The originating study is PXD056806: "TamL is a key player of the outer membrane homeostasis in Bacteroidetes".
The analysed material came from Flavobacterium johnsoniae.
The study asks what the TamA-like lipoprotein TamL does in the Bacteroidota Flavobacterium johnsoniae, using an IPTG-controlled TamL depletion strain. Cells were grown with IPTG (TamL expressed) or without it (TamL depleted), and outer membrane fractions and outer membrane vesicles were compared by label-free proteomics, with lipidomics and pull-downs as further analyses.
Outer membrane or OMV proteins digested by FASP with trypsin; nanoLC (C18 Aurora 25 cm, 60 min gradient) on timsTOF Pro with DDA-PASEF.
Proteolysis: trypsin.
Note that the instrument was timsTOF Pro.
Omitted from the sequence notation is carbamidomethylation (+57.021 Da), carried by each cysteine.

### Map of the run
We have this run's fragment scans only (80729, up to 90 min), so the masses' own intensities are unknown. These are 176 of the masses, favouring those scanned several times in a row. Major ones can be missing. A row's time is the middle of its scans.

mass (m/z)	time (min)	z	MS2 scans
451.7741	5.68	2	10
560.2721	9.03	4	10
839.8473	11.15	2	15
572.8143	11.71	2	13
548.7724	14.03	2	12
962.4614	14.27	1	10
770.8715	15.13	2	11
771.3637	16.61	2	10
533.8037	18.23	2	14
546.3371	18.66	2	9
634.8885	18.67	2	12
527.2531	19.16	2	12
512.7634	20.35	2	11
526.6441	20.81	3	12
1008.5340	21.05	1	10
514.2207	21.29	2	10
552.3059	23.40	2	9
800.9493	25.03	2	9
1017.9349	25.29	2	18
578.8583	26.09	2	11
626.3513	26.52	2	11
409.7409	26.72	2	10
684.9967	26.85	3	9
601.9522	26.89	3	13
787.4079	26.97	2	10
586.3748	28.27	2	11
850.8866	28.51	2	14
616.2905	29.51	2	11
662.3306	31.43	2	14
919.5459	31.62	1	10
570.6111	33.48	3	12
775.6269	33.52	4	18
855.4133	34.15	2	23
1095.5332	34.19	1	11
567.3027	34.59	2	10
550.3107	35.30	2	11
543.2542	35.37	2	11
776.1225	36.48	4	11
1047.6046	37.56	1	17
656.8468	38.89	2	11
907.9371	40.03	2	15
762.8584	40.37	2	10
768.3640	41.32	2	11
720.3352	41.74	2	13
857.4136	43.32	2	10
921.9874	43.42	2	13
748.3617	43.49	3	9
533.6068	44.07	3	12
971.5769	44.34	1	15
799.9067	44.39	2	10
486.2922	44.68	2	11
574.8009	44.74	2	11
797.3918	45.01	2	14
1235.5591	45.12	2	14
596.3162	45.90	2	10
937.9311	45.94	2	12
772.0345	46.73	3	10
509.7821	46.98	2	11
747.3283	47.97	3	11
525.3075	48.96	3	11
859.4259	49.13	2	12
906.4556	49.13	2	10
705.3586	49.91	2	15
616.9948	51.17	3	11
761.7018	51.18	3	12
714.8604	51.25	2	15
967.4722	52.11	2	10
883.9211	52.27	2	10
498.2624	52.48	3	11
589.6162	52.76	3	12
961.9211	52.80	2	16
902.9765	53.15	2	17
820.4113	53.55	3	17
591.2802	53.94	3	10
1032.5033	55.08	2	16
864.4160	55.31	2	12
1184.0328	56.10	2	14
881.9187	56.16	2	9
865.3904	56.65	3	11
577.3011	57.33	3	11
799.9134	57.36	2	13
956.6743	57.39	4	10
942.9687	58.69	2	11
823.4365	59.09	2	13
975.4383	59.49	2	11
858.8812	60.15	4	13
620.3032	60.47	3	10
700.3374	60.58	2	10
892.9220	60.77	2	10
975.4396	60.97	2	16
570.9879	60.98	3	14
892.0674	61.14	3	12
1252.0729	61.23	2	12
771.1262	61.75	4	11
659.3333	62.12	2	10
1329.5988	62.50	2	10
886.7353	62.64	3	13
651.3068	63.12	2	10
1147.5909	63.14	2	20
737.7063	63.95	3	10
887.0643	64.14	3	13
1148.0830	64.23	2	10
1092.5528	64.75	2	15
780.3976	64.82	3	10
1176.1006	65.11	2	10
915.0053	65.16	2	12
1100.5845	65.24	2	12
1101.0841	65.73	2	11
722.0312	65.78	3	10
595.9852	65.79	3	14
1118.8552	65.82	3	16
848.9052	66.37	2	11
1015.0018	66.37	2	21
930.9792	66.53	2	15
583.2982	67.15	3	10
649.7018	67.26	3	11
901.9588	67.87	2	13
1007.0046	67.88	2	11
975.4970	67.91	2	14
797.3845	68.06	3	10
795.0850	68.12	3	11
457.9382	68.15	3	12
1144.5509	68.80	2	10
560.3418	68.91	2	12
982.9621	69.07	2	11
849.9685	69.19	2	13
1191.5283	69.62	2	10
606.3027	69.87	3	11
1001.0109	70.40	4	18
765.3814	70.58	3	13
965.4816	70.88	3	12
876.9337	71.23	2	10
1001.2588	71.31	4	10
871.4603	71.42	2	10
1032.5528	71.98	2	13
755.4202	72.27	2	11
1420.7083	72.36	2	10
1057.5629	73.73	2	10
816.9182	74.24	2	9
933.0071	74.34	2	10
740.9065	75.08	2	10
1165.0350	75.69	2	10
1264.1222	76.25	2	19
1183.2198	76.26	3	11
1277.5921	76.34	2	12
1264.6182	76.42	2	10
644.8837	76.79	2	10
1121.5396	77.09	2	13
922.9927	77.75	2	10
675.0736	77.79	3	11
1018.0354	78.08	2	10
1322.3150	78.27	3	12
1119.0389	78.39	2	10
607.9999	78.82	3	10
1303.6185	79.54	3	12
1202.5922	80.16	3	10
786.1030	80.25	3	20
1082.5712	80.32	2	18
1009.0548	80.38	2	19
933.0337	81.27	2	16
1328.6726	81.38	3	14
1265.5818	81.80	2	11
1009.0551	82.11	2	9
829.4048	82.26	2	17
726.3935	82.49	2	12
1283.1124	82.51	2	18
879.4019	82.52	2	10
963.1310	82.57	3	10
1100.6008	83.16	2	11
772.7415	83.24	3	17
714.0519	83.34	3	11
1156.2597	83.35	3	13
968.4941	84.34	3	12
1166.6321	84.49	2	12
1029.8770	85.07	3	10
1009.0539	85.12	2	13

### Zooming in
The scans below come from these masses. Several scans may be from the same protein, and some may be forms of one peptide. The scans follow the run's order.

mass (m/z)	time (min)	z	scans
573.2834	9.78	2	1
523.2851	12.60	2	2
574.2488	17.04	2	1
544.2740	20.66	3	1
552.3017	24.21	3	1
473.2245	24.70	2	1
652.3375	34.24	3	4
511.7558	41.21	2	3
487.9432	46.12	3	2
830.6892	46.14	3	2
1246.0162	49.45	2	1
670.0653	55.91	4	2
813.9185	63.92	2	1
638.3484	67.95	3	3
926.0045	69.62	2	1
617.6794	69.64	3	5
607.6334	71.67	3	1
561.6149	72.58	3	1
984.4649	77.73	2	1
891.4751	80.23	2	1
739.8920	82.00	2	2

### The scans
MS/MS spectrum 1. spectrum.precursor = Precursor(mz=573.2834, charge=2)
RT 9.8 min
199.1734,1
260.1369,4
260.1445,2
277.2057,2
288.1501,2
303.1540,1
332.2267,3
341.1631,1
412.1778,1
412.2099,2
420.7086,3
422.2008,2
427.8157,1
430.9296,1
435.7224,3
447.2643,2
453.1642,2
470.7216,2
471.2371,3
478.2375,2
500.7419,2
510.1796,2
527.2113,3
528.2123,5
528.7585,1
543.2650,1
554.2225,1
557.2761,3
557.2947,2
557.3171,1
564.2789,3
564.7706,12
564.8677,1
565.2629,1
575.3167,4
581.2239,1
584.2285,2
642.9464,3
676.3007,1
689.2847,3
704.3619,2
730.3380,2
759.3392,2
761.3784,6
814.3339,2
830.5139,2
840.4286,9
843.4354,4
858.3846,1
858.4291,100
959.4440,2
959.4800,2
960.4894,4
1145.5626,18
Assignment: WTPGEQN(deam)GKK 95%
Assigned peaks: 858.43 = y8+, 1145.56 = precursor+, 564.77 = precursor-NH3++, 840.43 = y8-H2O+, 761.38 = y7+, 260.14 = a2+, 575.32 = y5+, 564.28 = precursor-H2O++, 332.23 = y3+, 471.24 = y9-H2O++, 527.21 = int(PGEQN(deam)), 420.71 = y8-H2O++, 447.26 = y4+, 704.36 = y6+, 959.48 = y9+, 584.23 = int(PGEQN(deam)G), 814.33 = b7+

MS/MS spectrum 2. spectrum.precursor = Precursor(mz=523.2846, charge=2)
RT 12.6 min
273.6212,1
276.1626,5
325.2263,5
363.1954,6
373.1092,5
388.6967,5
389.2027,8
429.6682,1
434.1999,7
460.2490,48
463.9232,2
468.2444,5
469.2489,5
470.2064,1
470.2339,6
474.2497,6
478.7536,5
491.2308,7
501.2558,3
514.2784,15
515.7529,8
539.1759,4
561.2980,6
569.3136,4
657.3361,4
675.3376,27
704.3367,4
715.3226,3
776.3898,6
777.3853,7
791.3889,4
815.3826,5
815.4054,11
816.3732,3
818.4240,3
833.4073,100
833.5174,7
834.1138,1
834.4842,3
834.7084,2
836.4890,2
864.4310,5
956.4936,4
Assignment: VIGTNTPSTR 99%
Assigned peaks: 833.41 = y8+, 460.25 = y4+, 675.34 = y6+, 514.28 = precursor-H2O++, 815.41 = y8-H2O+, 363.20 = y3+, 776.39 = y7+, 561.30 = y5+, 276.16 = y2+, 468.24 = b5-NH3+, 388.70 = y7++, 657.34 = y6-H2O+, 816.37 = y8-NH3+

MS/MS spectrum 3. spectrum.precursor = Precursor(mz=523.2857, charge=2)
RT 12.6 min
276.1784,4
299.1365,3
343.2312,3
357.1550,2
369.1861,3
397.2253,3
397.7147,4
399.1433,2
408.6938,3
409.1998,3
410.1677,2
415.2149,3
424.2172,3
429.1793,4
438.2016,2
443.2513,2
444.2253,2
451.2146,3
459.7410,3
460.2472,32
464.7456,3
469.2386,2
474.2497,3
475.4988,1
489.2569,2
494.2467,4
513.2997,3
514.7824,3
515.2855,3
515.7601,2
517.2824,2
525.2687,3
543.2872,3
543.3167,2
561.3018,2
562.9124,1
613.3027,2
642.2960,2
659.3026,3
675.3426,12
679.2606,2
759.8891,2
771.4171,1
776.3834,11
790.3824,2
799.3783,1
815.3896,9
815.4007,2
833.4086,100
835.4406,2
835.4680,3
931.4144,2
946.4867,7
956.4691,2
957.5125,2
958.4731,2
The same precursor as scan 2 and at about the same time. Recurring here: that scan's y4+, y5+, y6+, y7+ and y8+.
Assignment: VIGTNTPSTR 99%
Assigned peaks: 833.41 = y8+, 460.25 = y4+, 675.34 = y6+, 776.38 = y7+, 946.49 = y9+, 408.69 = y8-NH3++, 464.75 = y9-H2O++, 543.29 = y5-H2O+, 561.30 = y5+, 815.40 = y8-H2O+

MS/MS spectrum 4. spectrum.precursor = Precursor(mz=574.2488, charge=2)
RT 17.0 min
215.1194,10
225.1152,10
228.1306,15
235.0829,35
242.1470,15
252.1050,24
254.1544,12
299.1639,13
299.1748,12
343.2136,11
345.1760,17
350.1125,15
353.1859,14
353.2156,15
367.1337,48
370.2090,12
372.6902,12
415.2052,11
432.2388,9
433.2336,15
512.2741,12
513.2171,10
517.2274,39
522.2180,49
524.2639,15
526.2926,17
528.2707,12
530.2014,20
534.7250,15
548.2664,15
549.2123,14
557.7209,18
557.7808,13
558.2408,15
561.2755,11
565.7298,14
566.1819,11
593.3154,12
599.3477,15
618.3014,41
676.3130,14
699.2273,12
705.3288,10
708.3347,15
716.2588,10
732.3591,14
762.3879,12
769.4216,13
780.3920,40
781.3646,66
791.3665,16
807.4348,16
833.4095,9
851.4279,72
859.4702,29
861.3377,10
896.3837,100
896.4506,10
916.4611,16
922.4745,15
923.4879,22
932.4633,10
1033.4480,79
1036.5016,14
Assignment: NHDYGEAWR 99%
Assigned peaks: 896.38 = y7+, 1033.45 = y8+, 781.36 = y6+, 367.13 = b3+, 618.30 = y5+, 517.23 = y8++, 235.08 = b2-NH3+, 252.11 = b2+, 530.20 = b4+, 350.11 = b3-NH3+, 565.73 = precursor-NH3++, 699.23 = b6-NH3+, 415.21 = y3-NH3+, 561.28 = y4+, 716.26 = b6+, 432.24 = y3+

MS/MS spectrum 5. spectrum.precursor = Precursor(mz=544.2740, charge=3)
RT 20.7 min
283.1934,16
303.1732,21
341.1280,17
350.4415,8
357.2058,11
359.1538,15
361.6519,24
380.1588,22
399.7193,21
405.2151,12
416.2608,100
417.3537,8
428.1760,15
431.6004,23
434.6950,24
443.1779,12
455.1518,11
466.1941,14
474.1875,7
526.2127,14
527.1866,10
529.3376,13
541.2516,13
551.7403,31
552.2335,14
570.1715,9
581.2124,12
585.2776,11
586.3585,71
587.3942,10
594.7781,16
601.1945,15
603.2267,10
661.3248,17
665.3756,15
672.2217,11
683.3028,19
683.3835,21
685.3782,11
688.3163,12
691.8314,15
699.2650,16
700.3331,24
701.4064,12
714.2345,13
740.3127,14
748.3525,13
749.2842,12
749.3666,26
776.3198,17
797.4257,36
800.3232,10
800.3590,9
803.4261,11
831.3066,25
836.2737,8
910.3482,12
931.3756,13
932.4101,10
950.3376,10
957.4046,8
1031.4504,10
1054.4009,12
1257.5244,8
Assignment: TIKDDDENNGLIQR 90%
Assigned peaks: 416.26 = y3+, 586.36 = y5+, 797.43 = y7-NH3+, 551.74 = b10++, 700.33 = y12-NH3++, 683.38 = y6-NH3+, 303.17 = y2+, 359.15 = int(KDD), 466.19 = b8++, 931.38 = b8+, 529.34 = y4+, 688.32 = b6+, 800.32 = b7-NH3+

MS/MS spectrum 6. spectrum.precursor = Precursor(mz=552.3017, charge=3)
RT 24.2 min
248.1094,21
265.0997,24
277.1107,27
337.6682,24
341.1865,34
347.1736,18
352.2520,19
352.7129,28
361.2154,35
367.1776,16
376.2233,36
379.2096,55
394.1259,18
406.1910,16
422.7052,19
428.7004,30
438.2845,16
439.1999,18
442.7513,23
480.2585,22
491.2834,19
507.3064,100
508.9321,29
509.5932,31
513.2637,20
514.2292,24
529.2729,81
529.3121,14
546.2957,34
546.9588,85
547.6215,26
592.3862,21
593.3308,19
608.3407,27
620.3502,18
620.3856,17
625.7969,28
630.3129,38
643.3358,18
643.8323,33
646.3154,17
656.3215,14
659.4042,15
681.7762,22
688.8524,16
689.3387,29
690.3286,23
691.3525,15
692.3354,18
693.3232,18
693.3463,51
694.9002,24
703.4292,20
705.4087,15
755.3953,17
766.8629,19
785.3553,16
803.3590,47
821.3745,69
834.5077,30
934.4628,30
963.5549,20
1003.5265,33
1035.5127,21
Assignment: KLQHITLEYTGSHK 99%
Assigned peaks: 507.31 = b4+, 529.27 = y5+, 821.37 = y7+, 379.21 = int(LQH), 803.36 = y7-H2O+, 361.22 = b6++, 546.30 = precursor-H2O+++, 934.46 = y8+, 834.51 = b7+, 352.71 = b6-NH3++, 337.67 = y6-H2O++, 480.26 = int(QHIT), 1035.51 = y9+, 703.43 = b6-H2O+, 963.55 = b8+, 692.34 = y6+, 643.34 = y11++, 620.39 = b5+, 755.40 = y13-NH3++

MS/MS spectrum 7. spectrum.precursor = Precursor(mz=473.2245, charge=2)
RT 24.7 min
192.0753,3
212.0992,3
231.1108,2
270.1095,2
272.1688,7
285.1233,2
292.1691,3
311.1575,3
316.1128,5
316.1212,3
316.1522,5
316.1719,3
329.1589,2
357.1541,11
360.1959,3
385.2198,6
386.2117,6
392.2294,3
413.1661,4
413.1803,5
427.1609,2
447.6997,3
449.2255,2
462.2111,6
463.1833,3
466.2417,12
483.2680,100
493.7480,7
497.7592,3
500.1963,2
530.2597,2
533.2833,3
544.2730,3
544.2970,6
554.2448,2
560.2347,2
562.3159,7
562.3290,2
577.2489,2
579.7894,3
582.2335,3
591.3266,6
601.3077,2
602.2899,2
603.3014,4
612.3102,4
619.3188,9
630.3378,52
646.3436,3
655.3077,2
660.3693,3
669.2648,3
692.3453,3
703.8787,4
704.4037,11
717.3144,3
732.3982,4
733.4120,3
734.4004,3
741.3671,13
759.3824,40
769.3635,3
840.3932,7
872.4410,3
Assignment: DAEFPNPR 99%
Assigned peaks: 483.27 = y4+, 630.34 = y5+, 759.38 = y6+, 741.37 = y6-H2O+, 466.24 = y4-NH3+, 272.17 = y2+, 386.21 = y3+, 316.11 = b3+, 463.18 = b4+, 560.23 = b5+

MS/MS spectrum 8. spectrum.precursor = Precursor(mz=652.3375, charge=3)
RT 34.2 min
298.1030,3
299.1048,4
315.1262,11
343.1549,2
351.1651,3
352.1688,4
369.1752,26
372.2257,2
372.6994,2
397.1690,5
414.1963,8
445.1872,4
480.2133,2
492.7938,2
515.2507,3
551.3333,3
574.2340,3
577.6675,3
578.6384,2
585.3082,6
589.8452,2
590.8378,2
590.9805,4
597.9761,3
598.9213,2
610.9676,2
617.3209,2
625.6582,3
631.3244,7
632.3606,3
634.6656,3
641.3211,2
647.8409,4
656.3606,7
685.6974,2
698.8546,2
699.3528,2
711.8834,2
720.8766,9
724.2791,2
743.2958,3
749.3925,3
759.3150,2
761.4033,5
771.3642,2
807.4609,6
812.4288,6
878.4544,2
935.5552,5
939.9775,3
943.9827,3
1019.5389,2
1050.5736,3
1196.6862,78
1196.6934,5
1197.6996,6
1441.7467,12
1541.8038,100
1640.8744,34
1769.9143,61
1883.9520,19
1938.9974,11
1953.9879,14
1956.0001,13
Assignment: ANEVTEDPPKIEELKDK 99%
Assigned peaks: 1541.80 = y13+, 1196.69 = y10+, 1769.91 = y15+, 1640.87 = y14+, 1883.95 = y16+, 315.13 = b3+, 720.88 = y12++, 414.20 = b4+, 656.36 = y11++, 812.43 = y14-NH3++, 1197.70 = y10+ isotope, 761.40 = y6+, 397.17 = b4-NH3+, 647.84 = y11-NH3++, 298.10 = b3-NH3+, 515.25 = b5+, 632.36 = y5+, 492.79 = y8-H2O++, 589.85 = y10-H2O++, 372.23 = y3-H2O+, 759.32 = b7+, 711.88 = y12-H2O++

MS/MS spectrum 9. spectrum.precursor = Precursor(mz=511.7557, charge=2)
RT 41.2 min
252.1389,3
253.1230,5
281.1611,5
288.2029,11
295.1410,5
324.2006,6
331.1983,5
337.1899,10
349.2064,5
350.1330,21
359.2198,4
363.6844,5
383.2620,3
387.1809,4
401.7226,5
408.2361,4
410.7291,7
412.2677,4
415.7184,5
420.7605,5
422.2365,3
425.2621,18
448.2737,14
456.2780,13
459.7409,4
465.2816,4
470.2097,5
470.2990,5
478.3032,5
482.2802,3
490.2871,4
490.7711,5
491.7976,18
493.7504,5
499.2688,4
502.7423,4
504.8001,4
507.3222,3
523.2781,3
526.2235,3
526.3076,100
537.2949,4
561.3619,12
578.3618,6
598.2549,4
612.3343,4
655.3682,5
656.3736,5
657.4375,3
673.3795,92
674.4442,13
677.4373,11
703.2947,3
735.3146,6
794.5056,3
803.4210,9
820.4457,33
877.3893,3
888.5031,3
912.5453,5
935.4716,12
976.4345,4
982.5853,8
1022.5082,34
Assignment: SDFFTHIR 99%
Assigned peaks: 526.31 = y4+, 673.38 = y5+, 1022.51 = precursor+, 820.45 = y6+, 350.13 = b3+, 425.26 = y3+, 935.47 = y7+, 288.20 = y2+, 337.19 = y5++, 803.42 = y6-NH3+, 410.73 = y6++, 735.31 = b6+, 401.72 = y6-H2O++, 655.37 = y5-H2O+, 502.74 = precursor-H2O++, 408.24 = y3-NH3+, 499.27 = int(FTHI), 598.25 = b5+

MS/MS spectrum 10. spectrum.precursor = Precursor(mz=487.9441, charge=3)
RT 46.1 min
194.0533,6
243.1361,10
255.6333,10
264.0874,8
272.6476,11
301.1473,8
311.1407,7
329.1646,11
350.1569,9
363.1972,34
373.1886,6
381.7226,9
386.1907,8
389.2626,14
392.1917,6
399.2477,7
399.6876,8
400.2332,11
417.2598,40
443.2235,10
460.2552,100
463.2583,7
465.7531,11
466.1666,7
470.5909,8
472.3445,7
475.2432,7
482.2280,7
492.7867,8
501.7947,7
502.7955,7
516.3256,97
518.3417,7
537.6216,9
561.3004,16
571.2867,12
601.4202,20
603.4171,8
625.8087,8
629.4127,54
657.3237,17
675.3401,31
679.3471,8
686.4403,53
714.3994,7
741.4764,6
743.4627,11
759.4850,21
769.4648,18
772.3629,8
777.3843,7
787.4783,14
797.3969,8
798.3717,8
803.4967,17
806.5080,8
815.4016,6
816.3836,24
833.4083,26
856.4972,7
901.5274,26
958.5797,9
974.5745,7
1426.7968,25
Relative to scan 3, this peptide measures about 416.25 Da heavier. Shared peaks include scan 3's y4+, y5+, y6+ and y8+.
Assignment: RFLVIGTNTPSTR 99%
Assigned peaks: 460.26 = y4+, 516.33 = b4+, 629.41 = b5+, 686.44 = b6+, 417.26 = b3+, 363.20 = y3+, 675.34 = y6+, 833.41 = y8+, 901.53 = b8+, 816.38 = y8-NH3+, 759.49 = a7+, 601.42 = a5+, 769.46 = b7-H2O+, 657.32 = y6-H2O+, 561.30 = y5+, 389.26 = a3+, 787.48 = b7+, 400.23 = b3-NH3+, 329.16 = y6-H2O++, 443.22 = y4-NH3+, 492.79 = b9-H2O++, 501.79 = b9++, 399.25 = b3-H2O+, 815.40 = y8-H2O+

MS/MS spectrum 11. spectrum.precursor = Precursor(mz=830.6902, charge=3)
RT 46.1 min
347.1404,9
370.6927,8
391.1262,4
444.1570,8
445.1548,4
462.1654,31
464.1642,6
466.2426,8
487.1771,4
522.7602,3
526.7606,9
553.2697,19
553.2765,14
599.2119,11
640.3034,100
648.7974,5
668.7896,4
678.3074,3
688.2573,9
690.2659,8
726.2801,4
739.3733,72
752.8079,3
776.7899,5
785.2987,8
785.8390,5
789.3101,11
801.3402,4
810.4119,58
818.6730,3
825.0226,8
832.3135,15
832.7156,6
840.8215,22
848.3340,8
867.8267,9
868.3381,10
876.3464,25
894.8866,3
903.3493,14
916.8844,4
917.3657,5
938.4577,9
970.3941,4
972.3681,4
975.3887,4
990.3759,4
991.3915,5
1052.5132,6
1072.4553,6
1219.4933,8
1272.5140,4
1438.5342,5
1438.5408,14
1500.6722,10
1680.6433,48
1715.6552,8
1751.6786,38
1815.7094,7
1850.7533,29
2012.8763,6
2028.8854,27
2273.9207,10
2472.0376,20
Assignment: ASGMDPETNSFGDENQAVSSYQR 99%
Assigned peaks: 640.30 = y5+, 739.37 = y6+, 810.41 = y7+, 1680.64 = b16+, 1751.68 = b17+, 462.17 = b5+, 1850.75 = b18+, 2028.89 = y18+, 553.27 = y4+, 903.35 = b9+, 1438.54 = b14+, 789.31 = b8+, 1500.67 = y13+, 526.76 = y9++, 347.14 = b4+, 938.46 = y8+, 688.26 = b7+, 825.02 = precursor-NH3+++, 444.16 = b5-H2O+, 466.24 = y3+, 1052.51 = y9+, 1072.46 = y19++, 785.84 = y14-NH3++, 648.80 = y11++, 972.37 = b10-H2O+, 391.13 = int(SGMD), 668.79 = y12-NH3++, 990.38 = b10+, 487.18 = int(DENQ)

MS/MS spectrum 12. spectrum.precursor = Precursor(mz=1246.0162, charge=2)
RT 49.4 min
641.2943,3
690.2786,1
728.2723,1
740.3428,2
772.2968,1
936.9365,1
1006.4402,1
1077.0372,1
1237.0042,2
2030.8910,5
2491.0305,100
Assignment: ASGMDPETNSFGDENQAVSSYQ(deam)R 35%; ASGMDPETNSFGDEN(deam)QAVSSYQR 5%; ASGMDPETN(deam)SFGDENQAVSSYQR 5%; other 55%
The doubt is over which residue is modified.
Assigned peaks for the first candidate: 2491.03 = precursor+, 641.29 = y5+, 1237.00 = precursor-H2O++, 740.34 = y6+, 1006.44 = y18-H2O++

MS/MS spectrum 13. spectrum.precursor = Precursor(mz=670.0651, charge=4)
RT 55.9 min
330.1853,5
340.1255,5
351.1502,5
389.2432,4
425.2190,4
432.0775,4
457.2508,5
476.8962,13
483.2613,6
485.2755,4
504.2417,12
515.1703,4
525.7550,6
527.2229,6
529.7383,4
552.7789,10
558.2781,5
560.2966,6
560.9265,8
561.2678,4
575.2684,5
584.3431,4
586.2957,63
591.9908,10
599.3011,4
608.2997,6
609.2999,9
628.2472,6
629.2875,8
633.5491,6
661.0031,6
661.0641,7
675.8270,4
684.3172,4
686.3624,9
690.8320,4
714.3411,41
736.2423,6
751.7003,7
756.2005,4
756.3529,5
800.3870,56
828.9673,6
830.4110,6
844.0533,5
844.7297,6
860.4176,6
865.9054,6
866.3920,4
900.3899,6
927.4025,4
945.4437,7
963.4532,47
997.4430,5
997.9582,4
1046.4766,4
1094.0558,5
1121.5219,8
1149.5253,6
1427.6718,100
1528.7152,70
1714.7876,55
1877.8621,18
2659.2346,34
Assignment: RSNVEVDYWTPDNRDAEFPNPR 90%
Assigned peaks: 1427.67 = y12+, 1528.72 = y13+, 586.30 = b5+, 800.39 = b7+, 1714.79 = y14+, 963.45 = b8+, 714.34 = y12++, 1877.86 = y15+, 945.44 = y8+, 608.30 = y10++, 1149.53 = b9+, 830.41 = y7+, 483.26 = y4+, 457.25 = b4+, 575.27 = b9++, 756.35 = y13-NH3++, 330.19 = a3+, 1046.48 = y17++, 599.30 = y10-H2O++

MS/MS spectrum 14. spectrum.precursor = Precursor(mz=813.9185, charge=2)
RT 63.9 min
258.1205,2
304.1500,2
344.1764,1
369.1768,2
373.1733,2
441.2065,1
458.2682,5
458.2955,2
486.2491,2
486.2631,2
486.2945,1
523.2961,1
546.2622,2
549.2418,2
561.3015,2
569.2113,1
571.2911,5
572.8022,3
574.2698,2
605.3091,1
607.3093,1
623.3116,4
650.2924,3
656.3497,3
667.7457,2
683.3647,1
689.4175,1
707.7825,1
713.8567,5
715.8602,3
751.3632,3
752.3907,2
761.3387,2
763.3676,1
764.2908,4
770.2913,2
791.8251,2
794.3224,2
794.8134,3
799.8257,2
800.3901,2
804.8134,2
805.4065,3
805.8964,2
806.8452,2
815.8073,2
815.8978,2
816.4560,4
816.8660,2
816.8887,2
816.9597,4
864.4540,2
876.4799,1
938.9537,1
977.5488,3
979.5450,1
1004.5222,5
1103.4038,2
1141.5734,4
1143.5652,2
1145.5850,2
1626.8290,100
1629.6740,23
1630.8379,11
Assignment: TVDGIHQILTQMDR 99%
Assigned peaks: 1626.83 = precursor+, 1004.52 = y8+, 571.29 = y9++, 713.86 = y12++, 623.31 = b6+, 1141.57 = y9+, 977.55 = b9+, 650.29 = y5+, 656.35 = y11++, 751.36 = b7+, 805.41 = precursor-NH3++, 373.17 = b4+, 486.25 = b5+, 549.24 = y4+, 864.45 = b8+, 763.37 = y6+, 605.31 = b6-H2O+

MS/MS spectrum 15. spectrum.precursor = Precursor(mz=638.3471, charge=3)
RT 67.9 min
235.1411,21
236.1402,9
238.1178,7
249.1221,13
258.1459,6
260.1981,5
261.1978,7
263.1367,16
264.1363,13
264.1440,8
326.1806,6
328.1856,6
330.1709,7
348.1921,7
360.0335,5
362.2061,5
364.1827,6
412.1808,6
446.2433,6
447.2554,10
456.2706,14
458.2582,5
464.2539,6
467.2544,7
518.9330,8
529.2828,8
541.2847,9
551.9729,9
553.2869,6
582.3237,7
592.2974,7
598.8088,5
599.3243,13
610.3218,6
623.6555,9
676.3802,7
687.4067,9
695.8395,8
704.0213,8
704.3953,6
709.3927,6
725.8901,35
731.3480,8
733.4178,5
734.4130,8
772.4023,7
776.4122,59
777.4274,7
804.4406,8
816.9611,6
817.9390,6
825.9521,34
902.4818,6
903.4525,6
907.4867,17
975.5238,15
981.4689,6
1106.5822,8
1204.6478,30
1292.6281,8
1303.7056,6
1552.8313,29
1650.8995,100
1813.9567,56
Assignment: VYVTFVVEKDGSLTDIK 99%
Assigned peaks: 1650.90 = y15+, 776.41 = y14++, 1813.96 = y16+, 725.89 = y13++, 825.95 = y15++, 1204.65 = y11+, 235.14 = a2+, 907.49 = y16++, 263.14 = b2+, 249.12 = int(TF), 348.19 = int(VTF), 582.32 = a5+, 676.38 = y6+, 328.19 = int(VVE), 553.29 = y10++, 258.15 = int(EK), 709.39 = b6+, 610.32 = b5+, 816.96 = y15-H2O++, 1303.71 = y12+, 260.20 = y2+, 733.42 = y7+, 362.21 = b3+, 458.26 = y4-H2O+

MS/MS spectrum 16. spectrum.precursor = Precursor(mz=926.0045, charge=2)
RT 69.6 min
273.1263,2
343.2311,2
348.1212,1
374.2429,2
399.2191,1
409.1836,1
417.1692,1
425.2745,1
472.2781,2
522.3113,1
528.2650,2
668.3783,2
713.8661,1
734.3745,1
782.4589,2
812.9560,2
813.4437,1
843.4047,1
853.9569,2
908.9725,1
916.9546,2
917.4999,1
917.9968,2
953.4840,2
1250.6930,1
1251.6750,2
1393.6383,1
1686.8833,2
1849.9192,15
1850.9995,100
Assignment: TKLEEQQNVLFFNIK 90%
Assigned peaks: 1851.00 = precursor+, 668.38 = y5+, 1686.88 = b14-H2O+, 918.00 = precursor-NH3++ isotope, 472.28 = b4+, 374.24 = y3+, 343.23 = b3+, 1250.69 = y10+, 917.50 = precursor-NH3++

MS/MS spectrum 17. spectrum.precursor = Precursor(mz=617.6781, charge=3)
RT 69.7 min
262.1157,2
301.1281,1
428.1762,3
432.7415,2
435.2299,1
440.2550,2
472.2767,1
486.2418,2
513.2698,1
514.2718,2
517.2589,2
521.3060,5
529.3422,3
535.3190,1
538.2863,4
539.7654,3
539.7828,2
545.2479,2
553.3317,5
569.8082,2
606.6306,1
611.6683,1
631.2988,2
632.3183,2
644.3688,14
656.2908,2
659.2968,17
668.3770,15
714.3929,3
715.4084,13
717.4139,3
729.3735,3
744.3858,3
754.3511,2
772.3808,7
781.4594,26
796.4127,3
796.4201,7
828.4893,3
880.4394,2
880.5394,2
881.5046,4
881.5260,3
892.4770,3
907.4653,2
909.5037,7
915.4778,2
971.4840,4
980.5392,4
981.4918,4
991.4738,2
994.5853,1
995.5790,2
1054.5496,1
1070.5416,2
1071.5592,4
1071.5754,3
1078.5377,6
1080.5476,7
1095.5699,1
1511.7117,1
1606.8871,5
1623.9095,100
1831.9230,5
Assignment: TKLEEQQNVLFFNIK 90%
Assigned peaks: 781.46 = y6+, 668.38 = y5+, 521.31 = y4+, 971.48 = b8+, 796.41 = b13++, 729.37 = b6+, 880.54 = y7+, 1070.54 = b9+, 486.24 = b8++, 994.59 = y8+, 611.67 = precursor-H2O+++, 472.28 = b4+
Probable second peptide in the scan: HYLMNIPTNDIDLYK, 3+, precursor 617.31. Ions: 301.13 = b2+, 538.29 = y4+, 659.30 = b5+, 772.38 = b6+, 880.44 = y7+, 981.49 = y8+, 1078.54 = y9+

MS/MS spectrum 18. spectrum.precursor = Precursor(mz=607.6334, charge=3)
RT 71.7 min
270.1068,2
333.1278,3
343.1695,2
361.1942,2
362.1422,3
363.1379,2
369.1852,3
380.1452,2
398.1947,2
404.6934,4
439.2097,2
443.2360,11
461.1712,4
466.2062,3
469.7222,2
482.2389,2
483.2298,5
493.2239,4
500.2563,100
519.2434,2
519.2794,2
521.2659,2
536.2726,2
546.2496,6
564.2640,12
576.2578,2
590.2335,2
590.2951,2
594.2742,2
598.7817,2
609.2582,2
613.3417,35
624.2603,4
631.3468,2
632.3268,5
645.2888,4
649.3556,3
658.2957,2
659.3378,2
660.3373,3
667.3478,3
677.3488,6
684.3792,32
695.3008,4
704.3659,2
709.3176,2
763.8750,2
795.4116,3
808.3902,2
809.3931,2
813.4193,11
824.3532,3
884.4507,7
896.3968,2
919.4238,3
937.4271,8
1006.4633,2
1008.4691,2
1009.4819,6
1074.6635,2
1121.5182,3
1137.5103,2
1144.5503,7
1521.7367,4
Assignment: unassigned

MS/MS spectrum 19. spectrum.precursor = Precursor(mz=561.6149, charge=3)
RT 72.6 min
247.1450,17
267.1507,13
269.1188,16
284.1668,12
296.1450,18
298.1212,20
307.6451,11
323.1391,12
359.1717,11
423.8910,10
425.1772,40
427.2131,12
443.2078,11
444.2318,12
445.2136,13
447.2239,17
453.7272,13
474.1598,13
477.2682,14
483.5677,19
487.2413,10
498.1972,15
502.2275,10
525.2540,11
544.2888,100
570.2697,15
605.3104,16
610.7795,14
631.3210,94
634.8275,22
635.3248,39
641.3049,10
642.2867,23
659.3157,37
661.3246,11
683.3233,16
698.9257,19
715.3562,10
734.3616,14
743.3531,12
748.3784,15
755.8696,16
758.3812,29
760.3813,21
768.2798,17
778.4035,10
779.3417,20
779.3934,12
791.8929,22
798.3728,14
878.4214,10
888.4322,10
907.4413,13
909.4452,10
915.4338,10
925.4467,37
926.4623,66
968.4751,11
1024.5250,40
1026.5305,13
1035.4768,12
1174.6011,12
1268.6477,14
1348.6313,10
Assignment: TAQNPFVFFSPYHK 99%
Assigned peaks: 544.29 = y4+, 631.32 = y5+, 1024.53 = y8+, 659.32 = b6+, 758.38 = b7+, 642.29 = b6-NH3+, 634.83 = y10++, 760.38 = y6-H2O+, 247.15 = int(FV), 1268.65 = y10+, 907.44 = y7-H2O+, 359.17 = int(NPF), 641.30 = b6-H2O+, 888.43 = b8-NH3+

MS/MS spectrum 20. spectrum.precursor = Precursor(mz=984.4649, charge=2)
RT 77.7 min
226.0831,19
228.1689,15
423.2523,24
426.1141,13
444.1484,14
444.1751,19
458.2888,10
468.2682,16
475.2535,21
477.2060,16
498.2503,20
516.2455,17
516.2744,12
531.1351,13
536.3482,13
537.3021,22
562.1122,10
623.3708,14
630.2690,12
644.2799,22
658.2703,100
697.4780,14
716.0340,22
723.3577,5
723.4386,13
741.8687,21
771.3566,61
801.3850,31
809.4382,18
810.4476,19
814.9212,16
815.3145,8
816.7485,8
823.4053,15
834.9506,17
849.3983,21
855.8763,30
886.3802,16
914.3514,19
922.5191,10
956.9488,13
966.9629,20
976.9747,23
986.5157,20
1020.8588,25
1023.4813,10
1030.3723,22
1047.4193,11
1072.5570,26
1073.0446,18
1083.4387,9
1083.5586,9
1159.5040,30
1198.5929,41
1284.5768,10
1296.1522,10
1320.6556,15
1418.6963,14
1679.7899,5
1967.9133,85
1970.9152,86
Assignment: NEAEDVIDCLGESIYIK 99%
Assigned peaks: 658.27 = b6+, 771.36 = b7+, 1159.50 = b10+, 423.25 = y3+, 226.08 = b2-H2O+, 444.18 = b4+, 810.45 = y7+ isotope, 809.44 = y7+, 886.38 = b8+, 623.37 = y5+, 536.35 = y4+, 922.52 = y8+

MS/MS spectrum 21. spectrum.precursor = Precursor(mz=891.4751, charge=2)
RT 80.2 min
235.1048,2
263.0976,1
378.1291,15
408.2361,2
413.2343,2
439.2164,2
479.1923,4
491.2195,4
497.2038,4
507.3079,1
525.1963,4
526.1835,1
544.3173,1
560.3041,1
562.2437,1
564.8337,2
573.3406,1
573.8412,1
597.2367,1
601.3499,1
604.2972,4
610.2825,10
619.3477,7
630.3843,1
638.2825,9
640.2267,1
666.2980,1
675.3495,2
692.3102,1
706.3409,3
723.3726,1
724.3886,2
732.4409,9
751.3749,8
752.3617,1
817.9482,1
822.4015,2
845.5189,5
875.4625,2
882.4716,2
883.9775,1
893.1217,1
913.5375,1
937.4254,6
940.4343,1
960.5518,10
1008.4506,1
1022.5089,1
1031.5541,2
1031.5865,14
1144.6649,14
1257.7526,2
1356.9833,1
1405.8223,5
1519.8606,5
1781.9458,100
Assignment: FDDFLLADILNTTKR 99%
Assigned peaks: 1781.95 = precursor+, 378.13 = b3+, 1144.66 = y10+, 1031.59 = y9+, 610.28 = a5+, 960.55 = y8+, 732.44 = y6+, 638.28 = b5+, 751.37 = b6+, 619.35 = y5+, 937.43 = b8+, 1519.86 = y13+, 845.52 = y7+, 497.20 = a4+, 525.20 = b4+, 1257.75 = y11+, 882.47 = precursor-H2O++, 822.40 = b7+, 235.10 = a2+, 817.95 = y14++, 601.35 = y5-H2O+, 723.37 = a6+, 263.10 = b2+

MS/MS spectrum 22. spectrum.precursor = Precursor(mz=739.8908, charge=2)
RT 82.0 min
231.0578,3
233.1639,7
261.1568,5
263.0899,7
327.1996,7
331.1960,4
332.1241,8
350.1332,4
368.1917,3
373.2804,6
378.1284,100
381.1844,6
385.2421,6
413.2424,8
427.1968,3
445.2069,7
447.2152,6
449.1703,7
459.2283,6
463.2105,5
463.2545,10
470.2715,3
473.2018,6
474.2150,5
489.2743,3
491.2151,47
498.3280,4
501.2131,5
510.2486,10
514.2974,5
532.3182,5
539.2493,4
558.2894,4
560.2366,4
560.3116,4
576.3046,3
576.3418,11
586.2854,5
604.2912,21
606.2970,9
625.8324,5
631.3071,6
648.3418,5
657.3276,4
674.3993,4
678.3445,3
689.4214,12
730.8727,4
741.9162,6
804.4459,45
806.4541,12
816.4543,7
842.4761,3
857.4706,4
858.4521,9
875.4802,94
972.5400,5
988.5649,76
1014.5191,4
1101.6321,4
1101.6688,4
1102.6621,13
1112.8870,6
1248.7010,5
Assignment: DDFLLADILNTTK 99%
Assigned peaks: 378.13 = b3+, 875.48 = y8+, 988.56 = y9+, 491.22 = b4+, 804.45 = y7+, 604.29 = b5+, 689.42 = y6+, 576.34 = y5+, 463.25 = y4+, 858.45 = y8-NH3+, 233.16 = int(FL-CO), 473.20 = b4-H2O+, 586.29 = b5-H2O+, 261.16 = int(FL), 1248.70 = y11+, 730.87 = precursor-H2O++, 1101.67 = y10+, 331.20 = y3-H2O+, 350.13 = a3+, 657.33 = b6-H2O+, 857.47 = y8-H2O+, 576.30 = a5+, 231.06 = b2+

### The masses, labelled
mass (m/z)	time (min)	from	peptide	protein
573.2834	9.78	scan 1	WTPGEQN(deam)GKK	Outer membrane transport energization protein TonB (A0A1M5T6L6)
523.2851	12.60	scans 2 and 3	VIGTNTPSTR	SusC-like TonB-dependent receptor (A5FD25)
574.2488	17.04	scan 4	NHDYGEAWR	Nucleotide modification associated domain-containing protein (A0A1M5M7V0)
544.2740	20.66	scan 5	TIKDDDENNGLIQR	corA
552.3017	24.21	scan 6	KLQHITLEYTGSHK	corA
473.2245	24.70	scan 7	DAEFPNPR	SusC-like TonB-dependent receptor (A5FD25)
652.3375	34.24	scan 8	ANEVTEDPPKIEELKDK	Outer membrane transport energization protein TonB (A0A1M5T6L6)
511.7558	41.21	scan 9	SDFFTHIR	corA
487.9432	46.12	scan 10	RFLVIGTNTPSTR	SusC-like TonB-dependent receptor (A5FD25)
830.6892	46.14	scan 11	ASGMDPETNSFGDENQAVSSYQR	SusC-like TonB-dependent receptor (A5FD25)
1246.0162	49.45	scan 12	ASGMDPETNSFGDENQAVSSYQ(deam)R (only a guess)	SusC-like TonB-dependent receptor (A5FD25), if the peptide is right
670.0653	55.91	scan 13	RSNVEVDYWTPDNRDAEFPNPR	SusC-like TonB-dependent receptor (A5FD25)
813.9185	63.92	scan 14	TVDGIHQILTQMDR	Acyl carrier protein phosphodiesterase (A5FBB0)
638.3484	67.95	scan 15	VYVTFVVEKDGSLTDIK	Outer membrane transport energization protein TonB (A0A1M5T6L6)
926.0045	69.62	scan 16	TKLEEQQNVLFFNIK	corA
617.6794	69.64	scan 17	TKLEEQQNVLFFNIK	corA
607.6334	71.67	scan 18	unlabelled	-
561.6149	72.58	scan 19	TAQNPFVFFSPYHK	SusC-like TonB-dependent receptor (A5FD25)
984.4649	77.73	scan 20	NEAEDVIDCLGESIYIK	PKD domain containing protein (A5FLY5)
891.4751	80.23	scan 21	FDDFLLADILNTTKR	corA
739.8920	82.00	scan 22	DDFLLADILNTTK	corA

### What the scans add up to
- Scans 1, 8 and 15: 3 peptides of Outer membrane transport energization protein TonB (SAMN05444388_11110, A0A1M5T6L6). These scans cover residues 113-129, 204-220 and 243-252 of its 267 residues.
- Scans 2, 3, 7, 10, 11, 13 and 19: 6 peptides of SusC-like TonB-dependent receptor (Fjoh_3882, A5FD25). These scans cover residues 899-920 and 971-1020 of its 1030 residues. Scan 12 may belong here too.
- Scans 5, 6, 9, 16, 17, 21 and 22: 6 peptides of Magnesium transport protein CorA (corA, A0A1M5M5I4). These scans cover residues 11-24, 83-112, 145-152 and 238-251 of its 357 residues.